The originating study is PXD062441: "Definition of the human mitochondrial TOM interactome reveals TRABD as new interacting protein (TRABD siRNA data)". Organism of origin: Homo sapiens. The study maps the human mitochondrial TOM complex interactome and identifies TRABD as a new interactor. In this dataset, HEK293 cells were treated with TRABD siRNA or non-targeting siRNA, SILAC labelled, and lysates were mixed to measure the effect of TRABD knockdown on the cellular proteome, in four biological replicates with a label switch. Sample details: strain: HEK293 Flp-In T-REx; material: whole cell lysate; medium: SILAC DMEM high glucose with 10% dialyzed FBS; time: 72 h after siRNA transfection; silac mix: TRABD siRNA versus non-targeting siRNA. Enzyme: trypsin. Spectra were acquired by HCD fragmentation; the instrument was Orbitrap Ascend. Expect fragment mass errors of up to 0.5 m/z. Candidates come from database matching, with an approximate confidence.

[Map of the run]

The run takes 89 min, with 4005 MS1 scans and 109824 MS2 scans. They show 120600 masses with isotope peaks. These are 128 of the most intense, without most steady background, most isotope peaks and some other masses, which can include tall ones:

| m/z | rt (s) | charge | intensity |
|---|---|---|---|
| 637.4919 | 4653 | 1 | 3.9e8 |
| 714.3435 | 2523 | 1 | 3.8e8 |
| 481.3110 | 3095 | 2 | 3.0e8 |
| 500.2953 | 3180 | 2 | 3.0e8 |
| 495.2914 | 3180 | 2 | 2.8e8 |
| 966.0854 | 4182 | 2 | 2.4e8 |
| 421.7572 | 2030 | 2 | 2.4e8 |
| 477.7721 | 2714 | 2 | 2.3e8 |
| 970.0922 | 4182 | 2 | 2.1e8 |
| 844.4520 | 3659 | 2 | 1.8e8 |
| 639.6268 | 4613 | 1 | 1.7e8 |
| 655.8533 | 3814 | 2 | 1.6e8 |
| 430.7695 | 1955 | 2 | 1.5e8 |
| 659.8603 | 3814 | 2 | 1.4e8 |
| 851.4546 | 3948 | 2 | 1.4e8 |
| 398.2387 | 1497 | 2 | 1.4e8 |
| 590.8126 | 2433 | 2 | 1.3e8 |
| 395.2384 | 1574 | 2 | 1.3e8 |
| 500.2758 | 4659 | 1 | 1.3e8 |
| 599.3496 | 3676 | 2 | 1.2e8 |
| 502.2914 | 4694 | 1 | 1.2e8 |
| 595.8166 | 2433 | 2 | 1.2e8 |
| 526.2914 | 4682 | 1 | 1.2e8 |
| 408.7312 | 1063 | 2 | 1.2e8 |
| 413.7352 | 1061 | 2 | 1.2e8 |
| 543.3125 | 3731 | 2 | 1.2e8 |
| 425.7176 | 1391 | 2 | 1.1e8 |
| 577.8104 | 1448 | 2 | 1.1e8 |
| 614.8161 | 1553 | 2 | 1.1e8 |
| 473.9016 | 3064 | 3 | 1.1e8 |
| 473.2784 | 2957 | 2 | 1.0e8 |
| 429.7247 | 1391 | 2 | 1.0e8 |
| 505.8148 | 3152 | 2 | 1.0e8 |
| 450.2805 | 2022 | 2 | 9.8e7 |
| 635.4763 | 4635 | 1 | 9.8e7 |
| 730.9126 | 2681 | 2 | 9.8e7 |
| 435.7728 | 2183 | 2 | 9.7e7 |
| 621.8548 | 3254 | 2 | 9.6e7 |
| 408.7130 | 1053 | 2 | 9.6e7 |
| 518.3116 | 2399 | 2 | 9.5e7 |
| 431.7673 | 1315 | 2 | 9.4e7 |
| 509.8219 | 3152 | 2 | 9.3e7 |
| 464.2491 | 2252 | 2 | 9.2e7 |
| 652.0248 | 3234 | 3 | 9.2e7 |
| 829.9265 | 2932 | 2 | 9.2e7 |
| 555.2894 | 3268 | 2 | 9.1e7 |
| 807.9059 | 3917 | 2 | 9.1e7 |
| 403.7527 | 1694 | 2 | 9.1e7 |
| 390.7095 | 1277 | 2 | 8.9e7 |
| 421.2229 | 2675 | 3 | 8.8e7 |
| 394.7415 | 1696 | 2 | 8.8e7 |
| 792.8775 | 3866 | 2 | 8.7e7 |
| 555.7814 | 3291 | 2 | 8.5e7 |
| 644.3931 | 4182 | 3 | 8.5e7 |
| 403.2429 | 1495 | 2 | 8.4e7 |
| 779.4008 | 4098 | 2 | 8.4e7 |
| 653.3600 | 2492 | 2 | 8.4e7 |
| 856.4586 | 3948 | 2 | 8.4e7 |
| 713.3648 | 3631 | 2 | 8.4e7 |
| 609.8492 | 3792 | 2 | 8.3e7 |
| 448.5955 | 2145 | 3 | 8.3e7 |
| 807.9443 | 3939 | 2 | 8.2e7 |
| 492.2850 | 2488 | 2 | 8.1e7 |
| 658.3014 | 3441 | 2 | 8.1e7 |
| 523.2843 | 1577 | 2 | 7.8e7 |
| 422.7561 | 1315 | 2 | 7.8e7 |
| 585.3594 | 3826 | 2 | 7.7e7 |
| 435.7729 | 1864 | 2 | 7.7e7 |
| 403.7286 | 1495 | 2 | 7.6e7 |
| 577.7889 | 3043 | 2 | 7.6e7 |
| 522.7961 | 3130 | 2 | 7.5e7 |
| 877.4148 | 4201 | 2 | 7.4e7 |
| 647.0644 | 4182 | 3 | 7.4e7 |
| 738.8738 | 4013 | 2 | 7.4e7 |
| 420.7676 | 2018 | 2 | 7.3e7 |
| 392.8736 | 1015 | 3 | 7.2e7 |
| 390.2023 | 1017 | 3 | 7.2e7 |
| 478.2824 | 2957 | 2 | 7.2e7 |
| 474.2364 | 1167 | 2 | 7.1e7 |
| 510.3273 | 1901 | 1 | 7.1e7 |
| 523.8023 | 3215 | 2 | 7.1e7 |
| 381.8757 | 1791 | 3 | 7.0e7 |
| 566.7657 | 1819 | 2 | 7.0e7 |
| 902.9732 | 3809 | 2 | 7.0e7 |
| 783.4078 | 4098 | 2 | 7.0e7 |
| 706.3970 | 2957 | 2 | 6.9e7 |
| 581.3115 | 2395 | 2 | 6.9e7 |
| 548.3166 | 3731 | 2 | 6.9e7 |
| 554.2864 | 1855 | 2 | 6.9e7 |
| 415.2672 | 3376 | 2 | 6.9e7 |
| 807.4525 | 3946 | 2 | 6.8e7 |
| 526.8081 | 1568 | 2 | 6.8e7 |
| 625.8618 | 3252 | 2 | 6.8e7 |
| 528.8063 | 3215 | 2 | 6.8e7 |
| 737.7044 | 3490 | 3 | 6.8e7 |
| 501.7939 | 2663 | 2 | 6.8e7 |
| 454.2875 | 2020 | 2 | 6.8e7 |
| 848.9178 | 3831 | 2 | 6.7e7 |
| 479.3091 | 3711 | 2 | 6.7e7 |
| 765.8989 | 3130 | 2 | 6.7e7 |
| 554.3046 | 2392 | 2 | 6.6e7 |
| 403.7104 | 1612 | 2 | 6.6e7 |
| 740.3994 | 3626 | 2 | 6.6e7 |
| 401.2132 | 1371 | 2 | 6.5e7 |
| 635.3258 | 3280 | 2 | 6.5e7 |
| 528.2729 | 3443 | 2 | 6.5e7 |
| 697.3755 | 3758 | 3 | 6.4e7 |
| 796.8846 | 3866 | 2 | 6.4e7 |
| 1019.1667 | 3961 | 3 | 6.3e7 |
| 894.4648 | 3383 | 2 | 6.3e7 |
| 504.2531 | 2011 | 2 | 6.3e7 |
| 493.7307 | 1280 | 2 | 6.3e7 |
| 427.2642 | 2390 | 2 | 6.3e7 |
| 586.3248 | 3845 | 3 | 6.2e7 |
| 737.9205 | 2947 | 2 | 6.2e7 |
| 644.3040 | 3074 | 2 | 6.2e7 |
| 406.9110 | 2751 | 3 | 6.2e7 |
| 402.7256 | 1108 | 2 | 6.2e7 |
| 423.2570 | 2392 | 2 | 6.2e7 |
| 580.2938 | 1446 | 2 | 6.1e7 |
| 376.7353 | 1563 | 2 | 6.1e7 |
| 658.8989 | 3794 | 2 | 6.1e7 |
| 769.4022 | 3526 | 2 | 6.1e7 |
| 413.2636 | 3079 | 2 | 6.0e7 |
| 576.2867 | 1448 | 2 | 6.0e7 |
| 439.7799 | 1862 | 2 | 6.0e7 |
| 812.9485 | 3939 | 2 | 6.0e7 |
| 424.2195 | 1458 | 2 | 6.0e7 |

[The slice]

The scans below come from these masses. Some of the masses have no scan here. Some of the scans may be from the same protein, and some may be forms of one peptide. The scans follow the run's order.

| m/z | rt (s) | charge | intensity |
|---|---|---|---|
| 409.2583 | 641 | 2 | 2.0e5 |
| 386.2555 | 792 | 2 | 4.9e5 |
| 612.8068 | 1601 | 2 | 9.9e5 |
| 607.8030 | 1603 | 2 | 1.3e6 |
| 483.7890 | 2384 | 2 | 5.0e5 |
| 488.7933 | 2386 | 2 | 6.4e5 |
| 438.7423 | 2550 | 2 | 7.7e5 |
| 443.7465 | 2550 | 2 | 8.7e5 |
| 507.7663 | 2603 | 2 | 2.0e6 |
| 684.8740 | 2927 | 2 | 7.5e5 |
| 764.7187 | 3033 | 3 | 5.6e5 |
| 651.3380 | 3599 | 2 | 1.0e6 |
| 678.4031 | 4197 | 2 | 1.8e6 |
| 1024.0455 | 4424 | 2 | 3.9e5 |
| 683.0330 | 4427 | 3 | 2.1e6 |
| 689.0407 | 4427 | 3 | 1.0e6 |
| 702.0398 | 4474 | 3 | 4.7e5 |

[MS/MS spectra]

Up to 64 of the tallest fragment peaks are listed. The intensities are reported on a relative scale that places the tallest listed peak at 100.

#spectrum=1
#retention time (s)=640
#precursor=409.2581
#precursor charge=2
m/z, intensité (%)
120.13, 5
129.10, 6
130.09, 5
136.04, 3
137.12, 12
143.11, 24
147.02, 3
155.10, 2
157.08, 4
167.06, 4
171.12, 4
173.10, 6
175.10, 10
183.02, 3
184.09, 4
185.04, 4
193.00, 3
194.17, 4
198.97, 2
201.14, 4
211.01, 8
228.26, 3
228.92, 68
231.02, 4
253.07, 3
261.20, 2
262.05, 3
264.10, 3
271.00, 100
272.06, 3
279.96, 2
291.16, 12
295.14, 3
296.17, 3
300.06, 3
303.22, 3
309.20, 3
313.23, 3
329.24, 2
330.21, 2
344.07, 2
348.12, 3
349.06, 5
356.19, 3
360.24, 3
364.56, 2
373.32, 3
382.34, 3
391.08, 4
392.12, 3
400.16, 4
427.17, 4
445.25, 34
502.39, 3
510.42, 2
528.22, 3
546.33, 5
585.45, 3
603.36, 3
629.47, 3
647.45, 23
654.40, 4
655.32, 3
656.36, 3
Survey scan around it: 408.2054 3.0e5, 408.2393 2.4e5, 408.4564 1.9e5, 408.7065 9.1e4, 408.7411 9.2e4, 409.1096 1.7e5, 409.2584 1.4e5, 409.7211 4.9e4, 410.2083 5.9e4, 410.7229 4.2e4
First choice: AVTTPGK(+8.01)K(+8.01), 99%
Source protein: Nucleolin (NCL, P19338)
Peak labels: 137.12 y1-H2O; 143.11 a2; 155.10 y1; 171.12 b2; 291.16 y2; 330.21 y3-H2O; 445.25 y4; 546.33 y5; 647.45 y6

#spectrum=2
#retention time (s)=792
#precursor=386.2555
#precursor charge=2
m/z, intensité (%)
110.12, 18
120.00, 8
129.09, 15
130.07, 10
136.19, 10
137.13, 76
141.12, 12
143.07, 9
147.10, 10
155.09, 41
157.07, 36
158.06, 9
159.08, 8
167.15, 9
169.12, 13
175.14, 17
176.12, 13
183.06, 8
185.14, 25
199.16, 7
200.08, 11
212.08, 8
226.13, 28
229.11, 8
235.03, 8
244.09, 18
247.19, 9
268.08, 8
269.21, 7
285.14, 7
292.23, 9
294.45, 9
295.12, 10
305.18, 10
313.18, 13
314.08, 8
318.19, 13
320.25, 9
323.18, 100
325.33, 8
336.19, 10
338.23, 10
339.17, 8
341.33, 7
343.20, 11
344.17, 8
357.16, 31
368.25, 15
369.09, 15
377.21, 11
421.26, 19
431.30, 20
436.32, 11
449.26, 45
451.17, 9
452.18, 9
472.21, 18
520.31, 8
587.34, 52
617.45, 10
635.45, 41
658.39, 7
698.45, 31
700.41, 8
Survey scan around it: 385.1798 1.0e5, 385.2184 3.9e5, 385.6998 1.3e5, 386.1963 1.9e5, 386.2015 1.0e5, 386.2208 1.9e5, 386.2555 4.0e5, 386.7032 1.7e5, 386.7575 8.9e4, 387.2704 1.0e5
First choice: K(+8.01)GAAIPAK(+8.01), 99%
Source protein: Nucleolin (NCL, P19338)
Peak labels: 137.13 y1-H2O; 155.09 y1; 226.13 y2; 247.19 b3-H2O; 305.18 y3-H2O; 318.19 b4-H2O or y7 2+; 323.18 y3; 336.19 b4; 377.21 prec-H2O 2+; 431.30 b5-H2O; 436.32 y4; 449.26 b5; 617.45 b7; 635.45 y7

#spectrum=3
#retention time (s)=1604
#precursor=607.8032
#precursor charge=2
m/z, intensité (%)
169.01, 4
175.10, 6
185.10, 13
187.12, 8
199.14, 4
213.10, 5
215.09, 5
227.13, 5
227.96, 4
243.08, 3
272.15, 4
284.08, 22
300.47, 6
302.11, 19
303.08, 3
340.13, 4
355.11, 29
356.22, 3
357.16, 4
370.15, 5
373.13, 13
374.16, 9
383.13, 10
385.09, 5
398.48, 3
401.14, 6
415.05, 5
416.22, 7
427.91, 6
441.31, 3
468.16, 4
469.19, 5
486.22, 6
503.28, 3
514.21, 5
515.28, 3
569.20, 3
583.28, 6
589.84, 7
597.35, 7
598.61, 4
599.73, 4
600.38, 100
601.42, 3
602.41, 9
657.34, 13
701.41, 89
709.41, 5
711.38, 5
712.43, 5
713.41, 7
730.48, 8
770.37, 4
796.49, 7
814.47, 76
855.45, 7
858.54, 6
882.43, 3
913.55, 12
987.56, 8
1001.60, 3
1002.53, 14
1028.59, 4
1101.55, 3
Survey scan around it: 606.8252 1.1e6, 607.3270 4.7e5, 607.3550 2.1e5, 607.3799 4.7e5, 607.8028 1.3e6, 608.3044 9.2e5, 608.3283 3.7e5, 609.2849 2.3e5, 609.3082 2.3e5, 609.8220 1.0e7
First choice: EGDVLTPEQAR, 99%
Source protein: mRNA turnover protein 4 homolog (MRTO4, Q9UKD2)
Peak labels: 169.01 b2-H2O; 175.10 y1; 187.12 b2; 284.08 b3-H2O; 302.11 b3; 373.13 a4; 383.13 b4-H2O; 401.14 b4; 503.28 y4; 514.21 b5; 583.28 y5-NH3; 597.35 b6-H2O; 600.38 y5; 601.42 y5 M+1; 701.41 y6; 712.43 b7; 796.49 y7-H2O; 814.47 y7; 913.55 y8; 1028.59 y9

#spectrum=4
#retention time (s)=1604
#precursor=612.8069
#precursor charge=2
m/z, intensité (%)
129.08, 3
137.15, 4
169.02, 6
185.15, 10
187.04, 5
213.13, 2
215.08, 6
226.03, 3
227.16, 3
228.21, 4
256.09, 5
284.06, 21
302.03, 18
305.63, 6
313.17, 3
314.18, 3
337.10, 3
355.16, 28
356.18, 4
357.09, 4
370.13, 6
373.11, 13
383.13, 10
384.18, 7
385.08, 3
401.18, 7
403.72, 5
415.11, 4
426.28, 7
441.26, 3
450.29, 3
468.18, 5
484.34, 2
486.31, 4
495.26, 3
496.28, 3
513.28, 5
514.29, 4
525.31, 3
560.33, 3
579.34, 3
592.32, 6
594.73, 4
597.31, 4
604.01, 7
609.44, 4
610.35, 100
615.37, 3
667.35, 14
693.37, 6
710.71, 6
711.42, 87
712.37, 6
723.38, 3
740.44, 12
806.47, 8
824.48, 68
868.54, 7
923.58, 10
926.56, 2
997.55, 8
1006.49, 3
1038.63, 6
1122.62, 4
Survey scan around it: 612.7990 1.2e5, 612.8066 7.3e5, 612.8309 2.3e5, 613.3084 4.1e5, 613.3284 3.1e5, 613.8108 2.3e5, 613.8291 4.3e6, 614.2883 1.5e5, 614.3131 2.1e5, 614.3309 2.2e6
Compared with scan 3, this peptide measures about 10.01 Da heavier. The peaks in common include scan 3's b2, b3, b4, b5 and b7. Moved by the same mass: scan 3's y1 to 185.15, y4 to 513.28, y5 to 610.35, y6 to 711.42, y7 to 824.48.
First choice: EGDVLTPEQAR(+10.01), 99%
Source protein: mRNA turnover protein 4 homolog (MRTO4, Q9UKD2)
Peak labels: 169.02 b2-H2O; 185.15 y1; 187.04 b2; 256.09 y2; 284.06 b3-H2O; 302.03 b3; 373.11 a4; 383.13 b4-H2O; 401.18 b4; 486.31 a5; 495.26 y4-H2O; 513.28 y4; 514.29 b5; 592.32 y5-H2O; 597.31 b6-H2O; 610.35 y5; 615.37 b6; 693.37 y6-H2O; 711.42 y6; 712.37 b7; 806.47 y7-H2O; 824.48 y7; 923.58 y8; 1038.63 y9

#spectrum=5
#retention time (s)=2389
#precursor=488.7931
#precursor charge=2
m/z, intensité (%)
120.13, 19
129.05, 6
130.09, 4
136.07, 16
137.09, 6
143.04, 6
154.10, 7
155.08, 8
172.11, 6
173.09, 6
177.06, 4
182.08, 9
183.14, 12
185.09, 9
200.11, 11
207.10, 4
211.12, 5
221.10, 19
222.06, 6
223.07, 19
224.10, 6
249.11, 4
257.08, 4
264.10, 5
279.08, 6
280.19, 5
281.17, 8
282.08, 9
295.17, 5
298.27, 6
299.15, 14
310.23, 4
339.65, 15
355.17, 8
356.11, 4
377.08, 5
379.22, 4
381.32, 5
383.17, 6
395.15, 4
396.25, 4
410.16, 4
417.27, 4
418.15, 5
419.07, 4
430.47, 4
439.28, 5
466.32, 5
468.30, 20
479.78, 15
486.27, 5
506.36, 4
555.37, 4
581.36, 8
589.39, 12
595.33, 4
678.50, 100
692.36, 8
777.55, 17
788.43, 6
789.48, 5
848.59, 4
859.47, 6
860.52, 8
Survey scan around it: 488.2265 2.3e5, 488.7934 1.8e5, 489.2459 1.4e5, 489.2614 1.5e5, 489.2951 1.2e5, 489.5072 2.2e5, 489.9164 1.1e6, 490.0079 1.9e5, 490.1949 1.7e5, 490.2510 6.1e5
First choice: QAVPISVPR(+10.01), 99%
Source protein: Sorting nexin-27 (SNX27, Q96L92)
Peak labels: 172.11 a2; 182.08 b2-H2O; 183.14 b2-NH3; 185.09 y1; 200.11 b2; 281.17 b3-H2O; 282.08 b3-NH3 or y2; 299.15 b3; 339.65 y6 2+; 379.22 b4-NH3; 381.32 y3; 396.25 b4; 468.30 y4; 479.78 prec-H2O 2+; 581.36 y5; 678.50 y6; 777.55 y7; 848.59 y8

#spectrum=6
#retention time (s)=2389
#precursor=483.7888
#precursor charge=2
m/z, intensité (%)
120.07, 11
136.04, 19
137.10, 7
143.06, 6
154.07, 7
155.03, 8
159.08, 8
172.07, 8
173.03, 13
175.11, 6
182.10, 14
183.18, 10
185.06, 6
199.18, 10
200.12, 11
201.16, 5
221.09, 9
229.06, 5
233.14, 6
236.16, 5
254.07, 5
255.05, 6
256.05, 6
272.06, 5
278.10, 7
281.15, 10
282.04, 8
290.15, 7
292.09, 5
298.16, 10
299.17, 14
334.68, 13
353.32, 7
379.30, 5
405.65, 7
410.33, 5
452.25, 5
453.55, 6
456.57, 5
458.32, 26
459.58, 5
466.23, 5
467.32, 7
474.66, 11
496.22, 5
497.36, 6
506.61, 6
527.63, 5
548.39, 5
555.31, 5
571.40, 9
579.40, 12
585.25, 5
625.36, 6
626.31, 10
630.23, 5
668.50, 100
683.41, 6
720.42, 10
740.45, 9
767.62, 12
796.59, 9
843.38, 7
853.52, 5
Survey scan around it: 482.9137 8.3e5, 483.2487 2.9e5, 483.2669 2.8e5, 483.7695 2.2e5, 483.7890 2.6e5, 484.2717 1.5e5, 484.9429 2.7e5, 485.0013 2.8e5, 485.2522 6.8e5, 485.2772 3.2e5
Relative to scan 5, this peptide measures about 10.01 Da lighter. Recurring here: that scan's b2 and b3. Shifted by that mass, divided by the ion's charge: that scan's y1 to 175.11, y4 to 458.32, y5 to 571.40, y6 to 668.50, y6 2+ to 334.68.
First choice: QAVPISVPR, 99%
Source protein: Sorting nexin-27 (SNX27, Q96L92)
Peak labels: 172.07 a2; 175.11 y1; 182.10 b2-H2O; 200.12 b2; 272.06 y2; 281.15 b3-H2O; 299.17 b3; 334.68 y6 2+; 353.32 y3-H2O; 379.30 b4-NH3; 458.32 y4; 474.66 prec-H2O 2+; 571.40 y5; 579.40 b6-NH3; 668.50 y6; 767.62 y7

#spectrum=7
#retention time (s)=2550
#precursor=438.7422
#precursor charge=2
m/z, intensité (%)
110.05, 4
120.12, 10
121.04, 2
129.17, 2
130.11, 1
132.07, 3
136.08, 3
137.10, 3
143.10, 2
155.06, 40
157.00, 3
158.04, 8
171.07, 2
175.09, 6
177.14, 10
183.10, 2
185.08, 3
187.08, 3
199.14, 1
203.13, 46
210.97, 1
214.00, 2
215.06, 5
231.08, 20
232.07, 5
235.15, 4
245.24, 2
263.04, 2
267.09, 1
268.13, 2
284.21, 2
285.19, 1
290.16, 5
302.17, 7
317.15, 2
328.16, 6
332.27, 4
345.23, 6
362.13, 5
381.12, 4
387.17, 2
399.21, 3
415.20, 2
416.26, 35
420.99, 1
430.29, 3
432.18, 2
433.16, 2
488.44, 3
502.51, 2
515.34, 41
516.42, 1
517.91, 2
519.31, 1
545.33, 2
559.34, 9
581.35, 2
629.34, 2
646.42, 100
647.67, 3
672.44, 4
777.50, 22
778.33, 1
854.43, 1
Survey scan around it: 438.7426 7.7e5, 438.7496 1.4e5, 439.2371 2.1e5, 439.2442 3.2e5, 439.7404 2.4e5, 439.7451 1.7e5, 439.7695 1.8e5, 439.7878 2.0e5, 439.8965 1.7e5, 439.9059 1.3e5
First choice: VMMVALGR, 99%
Source protein: mRNA turnover protein 4 homolog (MRTO4, Q9UKD2)
Peak labels: 158.04 y1-NH3; 175.09 y1; 203.13 a2; 215.06 y2-NH3; 231.08 b2; 328.16 y3-NH3; 345.23 y3; 362.13 b3; 399.21 y4-NH3; 416.26 y4; 515.34 y5; 516.42 y5 M+1; 629.34 y6-NH3; 646.42 y6; 777.50 y7; 778.33 y7 M+1

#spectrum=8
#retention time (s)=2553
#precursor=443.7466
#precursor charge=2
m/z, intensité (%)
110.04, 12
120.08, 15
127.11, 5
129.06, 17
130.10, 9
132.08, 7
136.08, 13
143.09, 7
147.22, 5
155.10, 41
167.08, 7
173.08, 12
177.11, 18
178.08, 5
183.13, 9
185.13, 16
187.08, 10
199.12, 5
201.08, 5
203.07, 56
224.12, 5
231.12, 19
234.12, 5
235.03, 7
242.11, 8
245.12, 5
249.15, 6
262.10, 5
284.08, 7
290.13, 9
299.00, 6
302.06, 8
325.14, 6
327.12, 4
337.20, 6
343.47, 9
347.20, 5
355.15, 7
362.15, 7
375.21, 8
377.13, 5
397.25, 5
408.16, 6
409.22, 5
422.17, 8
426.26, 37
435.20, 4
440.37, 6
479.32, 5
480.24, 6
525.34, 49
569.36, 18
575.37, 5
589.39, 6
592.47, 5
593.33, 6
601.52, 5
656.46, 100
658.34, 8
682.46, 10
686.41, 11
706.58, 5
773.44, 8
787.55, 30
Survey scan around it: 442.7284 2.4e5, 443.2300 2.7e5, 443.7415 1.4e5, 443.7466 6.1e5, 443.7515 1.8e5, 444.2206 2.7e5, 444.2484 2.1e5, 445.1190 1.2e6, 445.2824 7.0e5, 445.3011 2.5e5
Relative to scan 7, the neutral mass is about 10.01 Da heavier. Recurring here: that scan's b2 and b3. Moved by the same mass: scan 7's y1 to 185.13, y3 to 355.15, y4 to 426.26, y5 to 525.34, y6 to 656.46.
First choice: VMMVALGR(+10.01), 99%
Source protein: mRNA turnover protein 4 homolog (MRTO4, Q9UKD2)
Peak labels: 167.08 y1-H2O; 185.13 y1; 203.07 a2; 224.12 y2-H2O; 231.12 b2; 242.11 y2; 337.20 y3-H2O; 355.15 y3; 362.15 b3; 426.26 y4; 525.34 y5; 656.46 y6; 787.55 y7

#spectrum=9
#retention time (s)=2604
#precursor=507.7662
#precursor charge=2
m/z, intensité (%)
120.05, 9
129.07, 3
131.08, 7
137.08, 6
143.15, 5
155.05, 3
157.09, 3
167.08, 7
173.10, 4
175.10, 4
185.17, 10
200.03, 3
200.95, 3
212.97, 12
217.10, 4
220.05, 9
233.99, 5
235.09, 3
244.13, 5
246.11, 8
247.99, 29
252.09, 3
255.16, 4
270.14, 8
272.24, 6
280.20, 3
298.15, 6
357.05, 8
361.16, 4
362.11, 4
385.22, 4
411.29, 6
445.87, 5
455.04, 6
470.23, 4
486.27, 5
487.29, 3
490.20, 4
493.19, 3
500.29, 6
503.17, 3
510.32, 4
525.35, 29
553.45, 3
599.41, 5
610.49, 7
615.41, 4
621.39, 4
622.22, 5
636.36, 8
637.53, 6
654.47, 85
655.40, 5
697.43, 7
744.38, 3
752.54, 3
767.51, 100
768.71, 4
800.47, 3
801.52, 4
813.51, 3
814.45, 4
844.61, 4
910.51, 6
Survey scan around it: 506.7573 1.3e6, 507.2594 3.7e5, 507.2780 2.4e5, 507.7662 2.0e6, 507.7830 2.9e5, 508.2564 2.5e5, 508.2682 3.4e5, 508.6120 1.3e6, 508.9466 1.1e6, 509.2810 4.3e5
First choice: SC(+57.02)IENILR(+10.01), 99%
Source protein: Inositol-3-phosphate synthase 1 (ISYNA1, Q9NPH2)
Peak labels: 185.17 y1; 220.05 a2; 247.99 b2; 280.20 y2-H2O; 298.15 y2; 361.16 b3; 411.29 y3; 490.20 b4; 525.35 y4; 636.36 y5-H2O; 654.47 y5; 655.40 y5 M+1; 767.51 y6; 910.51 y7-NH3

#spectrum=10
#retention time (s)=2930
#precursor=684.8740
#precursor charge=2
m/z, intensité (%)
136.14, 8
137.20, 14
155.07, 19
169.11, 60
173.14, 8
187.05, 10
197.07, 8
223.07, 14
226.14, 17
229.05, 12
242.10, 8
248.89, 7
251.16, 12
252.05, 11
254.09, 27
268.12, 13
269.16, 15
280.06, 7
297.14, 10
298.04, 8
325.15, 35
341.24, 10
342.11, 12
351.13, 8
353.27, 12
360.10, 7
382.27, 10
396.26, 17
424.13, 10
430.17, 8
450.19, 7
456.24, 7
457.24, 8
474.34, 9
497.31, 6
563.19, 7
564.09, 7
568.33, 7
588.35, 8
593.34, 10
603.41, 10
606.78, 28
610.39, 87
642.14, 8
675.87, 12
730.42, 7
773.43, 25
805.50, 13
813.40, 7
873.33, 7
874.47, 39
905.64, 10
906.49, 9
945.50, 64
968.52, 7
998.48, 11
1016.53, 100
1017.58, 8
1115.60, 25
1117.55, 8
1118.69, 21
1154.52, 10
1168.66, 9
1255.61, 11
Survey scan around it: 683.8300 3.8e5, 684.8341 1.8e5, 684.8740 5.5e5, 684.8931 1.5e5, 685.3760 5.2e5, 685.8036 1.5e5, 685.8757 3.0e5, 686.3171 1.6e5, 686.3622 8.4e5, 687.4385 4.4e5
First choice: VGPVAATYPMLNK(+8.01), 99%
Source protein: Inositol-3-phosphate synthase 1 (ISYNA1, Q9NPH2)
Peak labels: 136.14 Y immonium; 137.20 y1-H2O; 155.07 y1; 226.14 a3; 251.16 y2-H2O; 254.09 b3; 269.16 y2; 325.15 a4; 353.27 b4; 382.27 y3; 396.26 a5; 424.13 b5; 568.33 a7; 593.34 y5-NH3; 606.78 y11 2+; 610.39 y5; 675.87 prec-H2O 2+; 773.43 y6; 874.47 y7; 945.50 y8; 998.48 y9-H2O; 1016.53 y9; 1017.58 y9 M+1; 1115.60 y10

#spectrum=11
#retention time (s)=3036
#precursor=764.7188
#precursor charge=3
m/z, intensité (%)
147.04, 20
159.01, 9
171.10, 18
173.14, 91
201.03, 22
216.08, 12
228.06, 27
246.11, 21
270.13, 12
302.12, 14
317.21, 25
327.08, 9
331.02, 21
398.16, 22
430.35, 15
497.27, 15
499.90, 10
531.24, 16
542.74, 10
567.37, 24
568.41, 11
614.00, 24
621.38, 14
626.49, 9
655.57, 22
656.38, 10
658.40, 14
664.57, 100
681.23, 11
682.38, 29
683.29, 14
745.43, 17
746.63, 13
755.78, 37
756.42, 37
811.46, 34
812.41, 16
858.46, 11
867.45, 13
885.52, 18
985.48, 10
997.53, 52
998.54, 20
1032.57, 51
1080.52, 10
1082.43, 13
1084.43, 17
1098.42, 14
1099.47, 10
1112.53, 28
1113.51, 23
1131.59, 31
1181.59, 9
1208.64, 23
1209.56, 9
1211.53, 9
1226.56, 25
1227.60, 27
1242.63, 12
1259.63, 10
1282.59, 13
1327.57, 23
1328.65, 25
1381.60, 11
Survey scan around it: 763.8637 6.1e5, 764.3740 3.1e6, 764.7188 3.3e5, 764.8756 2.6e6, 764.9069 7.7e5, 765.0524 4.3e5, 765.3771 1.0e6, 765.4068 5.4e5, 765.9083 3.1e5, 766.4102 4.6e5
First choice: EPGGEPTGAKESSTLMESLAAVK selected as M+3, 30%
Source protein: Zinc finger protein 696 (ZNF696, Q9H7X3), if the peptide is right
Peak labels: 147.04 y1; 246.11 y2; 317.21 y3; 567.37 b6; 568.41 b6 M+1; 664.57 b14 2+; 811.46 y16 2+; 1080.52 y22 2+; 1227.60 b13; 1328.65 b14

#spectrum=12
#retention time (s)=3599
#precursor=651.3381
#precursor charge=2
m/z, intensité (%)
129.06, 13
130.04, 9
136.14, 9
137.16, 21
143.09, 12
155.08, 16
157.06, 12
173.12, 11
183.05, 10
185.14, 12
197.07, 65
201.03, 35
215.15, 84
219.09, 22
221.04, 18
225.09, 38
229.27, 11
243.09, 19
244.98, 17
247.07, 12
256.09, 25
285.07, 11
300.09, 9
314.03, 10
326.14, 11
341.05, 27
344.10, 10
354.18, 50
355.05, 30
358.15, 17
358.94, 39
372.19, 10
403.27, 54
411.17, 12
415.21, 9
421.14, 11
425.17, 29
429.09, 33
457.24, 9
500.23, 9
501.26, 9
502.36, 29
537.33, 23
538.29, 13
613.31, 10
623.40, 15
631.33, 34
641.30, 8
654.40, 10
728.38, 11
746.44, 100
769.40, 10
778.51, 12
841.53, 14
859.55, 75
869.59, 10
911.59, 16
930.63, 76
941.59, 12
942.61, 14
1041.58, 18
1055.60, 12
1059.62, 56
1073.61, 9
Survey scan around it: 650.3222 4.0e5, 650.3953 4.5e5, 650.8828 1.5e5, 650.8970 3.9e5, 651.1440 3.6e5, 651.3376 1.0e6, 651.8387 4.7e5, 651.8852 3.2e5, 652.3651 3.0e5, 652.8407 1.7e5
First choice: ELEALDEVFTK(+8.01), 99%
Source protein: Neudesin (NENF, Q9UMX5)
Peak labels: 137.16 y1-H2O; 155.08 y1; 215.15 a2; 225.09 b2-H2O; 243.09 b2; 256.09 y2; 354.18 b3-H2O; 372.19 b3; 403.27 y3; 415.21 a4; 425.17 b4-H2O; 502.36 y4; 631.33 y5; 728.38 y6-H2O; 746.44 y6; 841.53 y7-H2O; 859.55 y7; 930.63 y8; 1041.58 y9-H2O; 1059.62 y9

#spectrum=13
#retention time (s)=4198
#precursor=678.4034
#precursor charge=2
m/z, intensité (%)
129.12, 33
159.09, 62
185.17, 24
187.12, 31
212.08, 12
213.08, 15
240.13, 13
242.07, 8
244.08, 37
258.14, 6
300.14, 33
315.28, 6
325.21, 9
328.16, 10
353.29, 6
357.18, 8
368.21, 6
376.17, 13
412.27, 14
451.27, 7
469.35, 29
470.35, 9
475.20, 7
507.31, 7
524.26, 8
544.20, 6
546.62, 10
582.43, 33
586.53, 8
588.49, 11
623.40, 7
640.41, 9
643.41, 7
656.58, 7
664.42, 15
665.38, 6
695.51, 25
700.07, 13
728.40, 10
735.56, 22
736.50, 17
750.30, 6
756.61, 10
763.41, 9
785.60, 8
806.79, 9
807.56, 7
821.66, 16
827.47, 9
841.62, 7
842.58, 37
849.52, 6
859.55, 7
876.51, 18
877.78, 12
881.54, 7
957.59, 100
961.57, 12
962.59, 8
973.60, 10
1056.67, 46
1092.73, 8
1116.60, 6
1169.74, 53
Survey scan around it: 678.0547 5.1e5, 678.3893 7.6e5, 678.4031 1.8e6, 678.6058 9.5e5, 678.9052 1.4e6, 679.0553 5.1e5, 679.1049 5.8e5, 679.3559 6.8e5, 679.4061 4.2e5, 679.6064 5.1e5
First choice: SVLVDFLIGSGLK(+8.01), 99%
Source protein: Inositol-3-phosphate synthase 1 (ISYNA1, Q9NPH2)
Peak labels: 159.09 a2; 187.12 b2; 300.14 b3; 325.21 y3; 412.27 y4; 451.27 y5-H2O; 469.35 y5; 470.35 y5 M+1; 582.43 y6; 643.41 b6-H2O; 695.51 y7; 842.58 y8; 859.55 a8; 957.59 y9; 1056.67 y10; 1169.74 y11

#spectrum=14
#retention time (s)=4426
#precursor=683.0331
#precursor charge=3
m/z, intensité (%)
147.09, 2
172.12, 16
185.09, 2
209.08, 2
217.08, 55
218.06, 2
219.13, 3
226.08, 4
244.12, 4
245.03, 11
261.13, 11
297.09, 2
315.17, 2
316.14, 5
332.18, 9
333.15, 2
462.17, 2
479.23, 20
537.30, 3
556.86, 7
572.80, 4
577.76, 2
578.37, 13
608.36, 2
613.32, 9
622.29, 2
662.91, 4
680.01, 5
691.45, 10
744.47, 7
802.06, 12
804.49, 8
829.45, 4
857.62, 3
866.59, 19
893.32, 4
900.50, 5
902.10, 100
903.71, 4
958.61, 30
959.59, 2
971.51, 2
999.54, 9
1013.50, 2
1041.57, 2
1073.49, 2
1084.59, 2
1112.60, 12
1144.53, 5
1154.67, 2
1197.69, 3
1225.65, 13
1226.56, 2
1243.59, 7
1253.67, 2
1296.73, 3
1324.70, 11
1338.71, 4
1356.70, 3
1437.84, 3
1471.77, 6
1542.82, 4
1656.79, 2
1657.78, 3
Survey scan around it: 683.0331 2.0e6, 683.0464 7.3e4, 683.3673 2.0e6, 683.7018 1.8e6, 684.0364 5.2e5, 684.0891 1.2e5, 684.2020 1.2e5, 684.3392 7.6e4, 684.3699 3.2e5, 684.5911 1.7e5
First choice: MLAEDELRDAVLLVFANK, 99%
Source protein: ADP-ribosylation factor 1 (ARF1, P84077) (or a close relative)
Peak labels: 147.09 y1; 217.08 a2; 244.12 y2-NH3; 245.03 b2; 261.13 y2; 316.14 b3; 332.18 y3; 462.17 y4-NH3; 479.23 y4; 537.30 b9 2+; 572.80 b10 2+; 578.37 y5; 613.32 b11-H2O 2+; 622.29 b11 2+; 680.01 y12 2+; 691.45 y6; 744.47 y13 2+; 802.06 y14 2+; 804.49 y7; 857.62 y15-H2O 2+; 866.59 y15 2+; 902.10 y16 2+; 958.61 y17 2+; 1073.49 b9; 1144.53 b10; 1225.65 b11-H2O; 1243.59 b11; 1338.71 b12-H2O; 1356.70 b12

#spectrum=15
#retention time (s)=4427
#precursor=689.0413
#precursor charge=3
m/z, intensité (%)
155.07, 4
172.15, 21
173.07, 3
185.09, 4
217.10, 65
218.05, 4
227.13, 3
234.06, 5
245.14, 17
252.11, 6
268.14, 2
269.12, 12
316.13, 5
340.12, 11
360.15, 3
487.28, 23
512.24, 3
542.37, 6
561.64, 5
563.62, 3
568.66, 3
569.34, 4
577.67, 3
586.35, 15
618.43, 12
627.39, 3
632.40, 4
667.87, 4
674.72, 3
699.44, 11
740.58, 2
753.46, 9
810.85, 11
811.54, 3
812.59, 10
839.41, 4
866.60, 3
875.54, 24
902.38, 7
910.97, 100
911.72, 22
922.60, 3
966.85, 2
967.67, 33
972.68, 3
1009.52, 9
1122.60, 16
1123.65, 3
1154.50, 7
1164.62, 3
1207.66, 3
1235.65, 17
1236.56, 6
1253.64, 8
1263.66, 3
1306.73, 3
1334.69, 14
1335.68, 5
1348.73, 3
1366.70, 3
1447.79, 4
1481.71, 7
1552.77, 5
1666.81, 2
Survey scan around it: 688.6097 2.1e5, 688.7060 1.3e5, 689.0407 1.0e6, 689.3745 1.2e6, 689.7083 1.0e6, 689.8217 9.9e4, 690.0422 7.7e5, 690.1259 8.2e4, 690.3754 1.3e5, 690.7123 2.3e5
Compared with scan 14, this peptide measures about 18.02 Da heavier. The peaks in common include scan 14's b2 and b3. Shifted by that mass, divided by the ion's charge: scan 14's y13 2+ to 753.46, y14 2+ to 810.85, y15 2+ to 875.54, y16 2+ to 910.97, y17 2+ to 967.67.
First choice: MLAEDELR(+10.01)DAVLLVFANK(+8.01), 99%
Source protein: ADP-ribosylation factor 1 (ARF1, P84077) (or a close relative)
Peak labels: 155.07 y1; 217.10 a2; 227.13 b2-H2O; 245.14 b2; 252.11 y2-NH3; 269.12 y2; 316.13 b3; 340.12 y3; 487.28 y4; 586.35 y5; 618.43 b11-H2O 2+; 627.39 b11 2+; 632.40 y11 2+; 699.44 y6; 740.58 b13 2+; 753.46 y13 2+; 810.85 y14 2+; 812.59 y7; 866.60 y15-H2O 2+; 875.54 y15 2+; 910.97 y16 2+; 967.67 y17 2+; 1154.50 b10; 1235.65 b11-H2O; 1253.64 b11; 1263.66 y11; 1348.73 b12-H2O; 1366.70 b12

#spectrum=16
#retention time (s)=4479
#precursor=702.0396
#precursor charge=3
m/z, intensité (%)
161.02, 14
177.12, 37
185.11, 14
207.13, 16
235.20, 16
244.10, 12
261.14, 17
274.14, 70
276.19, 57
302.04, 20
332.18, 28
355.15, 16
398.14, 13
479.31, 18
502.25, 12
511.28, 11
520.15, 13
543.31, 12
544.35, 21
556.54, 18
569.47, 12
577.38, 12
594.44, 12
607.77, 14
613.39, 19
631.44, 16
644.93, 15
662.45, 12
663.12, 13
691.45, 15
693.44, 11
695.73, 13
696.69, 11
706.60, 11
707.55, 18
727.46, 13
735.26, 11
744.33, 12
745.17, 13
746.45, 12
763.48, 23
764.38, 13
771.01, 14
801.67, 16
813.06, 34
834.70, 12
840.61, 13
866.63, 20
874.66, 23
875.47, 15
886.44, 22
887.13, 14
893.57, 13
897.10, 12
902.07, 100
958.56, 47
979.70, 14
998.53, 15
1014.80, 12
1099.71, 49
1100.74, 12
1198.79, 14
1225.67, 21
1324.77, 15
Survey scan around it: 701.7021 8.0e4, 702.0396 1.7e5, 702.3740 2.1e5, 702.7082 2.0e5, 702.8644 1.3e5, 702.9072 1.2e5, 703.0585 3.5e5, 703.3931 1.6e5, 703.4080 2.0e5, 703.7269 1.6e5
Against scan 14, this peptide measures about 57.02 Da heavier. Recurring here: scan 14's y2, y3, y4, y6, y13 2+, y15 2+, y16 2+ and y17 2+. Shifted by that mass: scan 14's b2 to 302.04.
First choice: (+57.02)-MLAEDELRDAVLLVFANK, 80%; else M(+57.02)LAEDELRDAVLLVFANK, 10%
Source protein: ADP-ribosylation factor 1 (ARF1, P84077) (or a close relative)
Peak labels for the leading candidate: 161.02 a1; 244.10 y2-NH3; 261.14 y2; 274.14 a2; 302.04 b2; 332.18 y3; 355.15 b3-H2O; 479.31 y4; 502.25 b4; 691.45 y6; 707.55 b12 2+; 744.33 y13 2+; 746.45 b6; 813.06 b14 2+; 866.63 y15 2+; 887.13 b15 2+; 902.07 y16 2+; 958.56 y17 2+; 979.70 b17 2+; 998.53 b8-NH3

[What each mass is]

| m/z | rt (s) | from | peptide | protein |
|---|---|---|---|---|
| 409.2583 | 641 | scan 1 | AVTTPGK(+8.01)K(+8.01) | NCL |
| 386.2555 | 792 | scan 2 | K(+8.01)GAAIPAK(+8.01) | NCL |
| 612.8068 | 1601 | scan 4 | EGDVLTPEQAR(+10.01) | MRTO4 |
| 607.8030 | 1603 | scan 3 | EGDVLTPEQAR | MRTO4 |
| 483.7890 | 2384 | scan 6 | QAVPISVPR | SNX27 |
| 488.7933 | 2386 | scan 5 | QAVPISVPR(+10.01) | SNX27 |
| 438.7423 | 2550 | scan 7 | VMMVALGR | MRTO4 |
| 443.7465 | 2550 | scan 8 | VMMVALGR(+10.01) | MRTO4 |
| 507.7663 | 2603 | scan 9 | SC(+57.02)IENILR(+10.01) | ISYNA1 |
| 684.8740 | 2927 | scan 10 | VGPVAATYPMLNK(+8.01) | ISYNA1 |
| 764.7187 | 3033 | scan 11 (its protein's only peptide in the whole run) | EPGGEPTGAKESSTLMESLAAVK selected as M+3 (only a guess) | ZNF696, if the peptide is right (rests on one peptide) |
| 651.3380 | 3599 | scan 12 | ELEALDEVFTK(+8.01) | NENF |
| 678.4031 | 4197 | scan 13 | SVLVDFLIGSGLK(+8.01) | ISYNA1 |
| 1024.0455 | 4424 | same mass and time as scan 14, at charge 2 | MLAEDELRDAVLLVFANK | ARF1 (or a close relative) |
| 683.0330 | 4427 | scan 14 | MLAEDELRDAVLLVFANK | ARF1 (or a close relative) |
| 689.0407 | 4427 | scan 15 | MLAEDELR(+10.01)DAVLLVFANK(+8.01) | ARF1 (or a close relative) |
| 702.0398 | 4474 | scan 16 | (+57.02)-MLAEDELRDAVLLVFANK (site uncertain) | ARF1 (or a close relative) |

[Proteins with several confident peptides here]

- Scans 1 and 2: 2 peptides of Nucleolin (NCL, P19338). These scans cover residues 103-110 and 125-132 of its 710 residues.
- Scans 3, 4, 7 and 8: 2 peptides of mRNA turnover protein 4 homolog (MRTO4, Q9UKD2). These scans cover residues 72-79 and 178-188 of its 239 residues.
- Scans 9, 10 and 13: 3 peptides of Inositol-3-phosphate synthase 1 (ISYNA1, Q9NPH2). These scans cover residues 313-325, 484-491 and 518-530 of its 558 residues.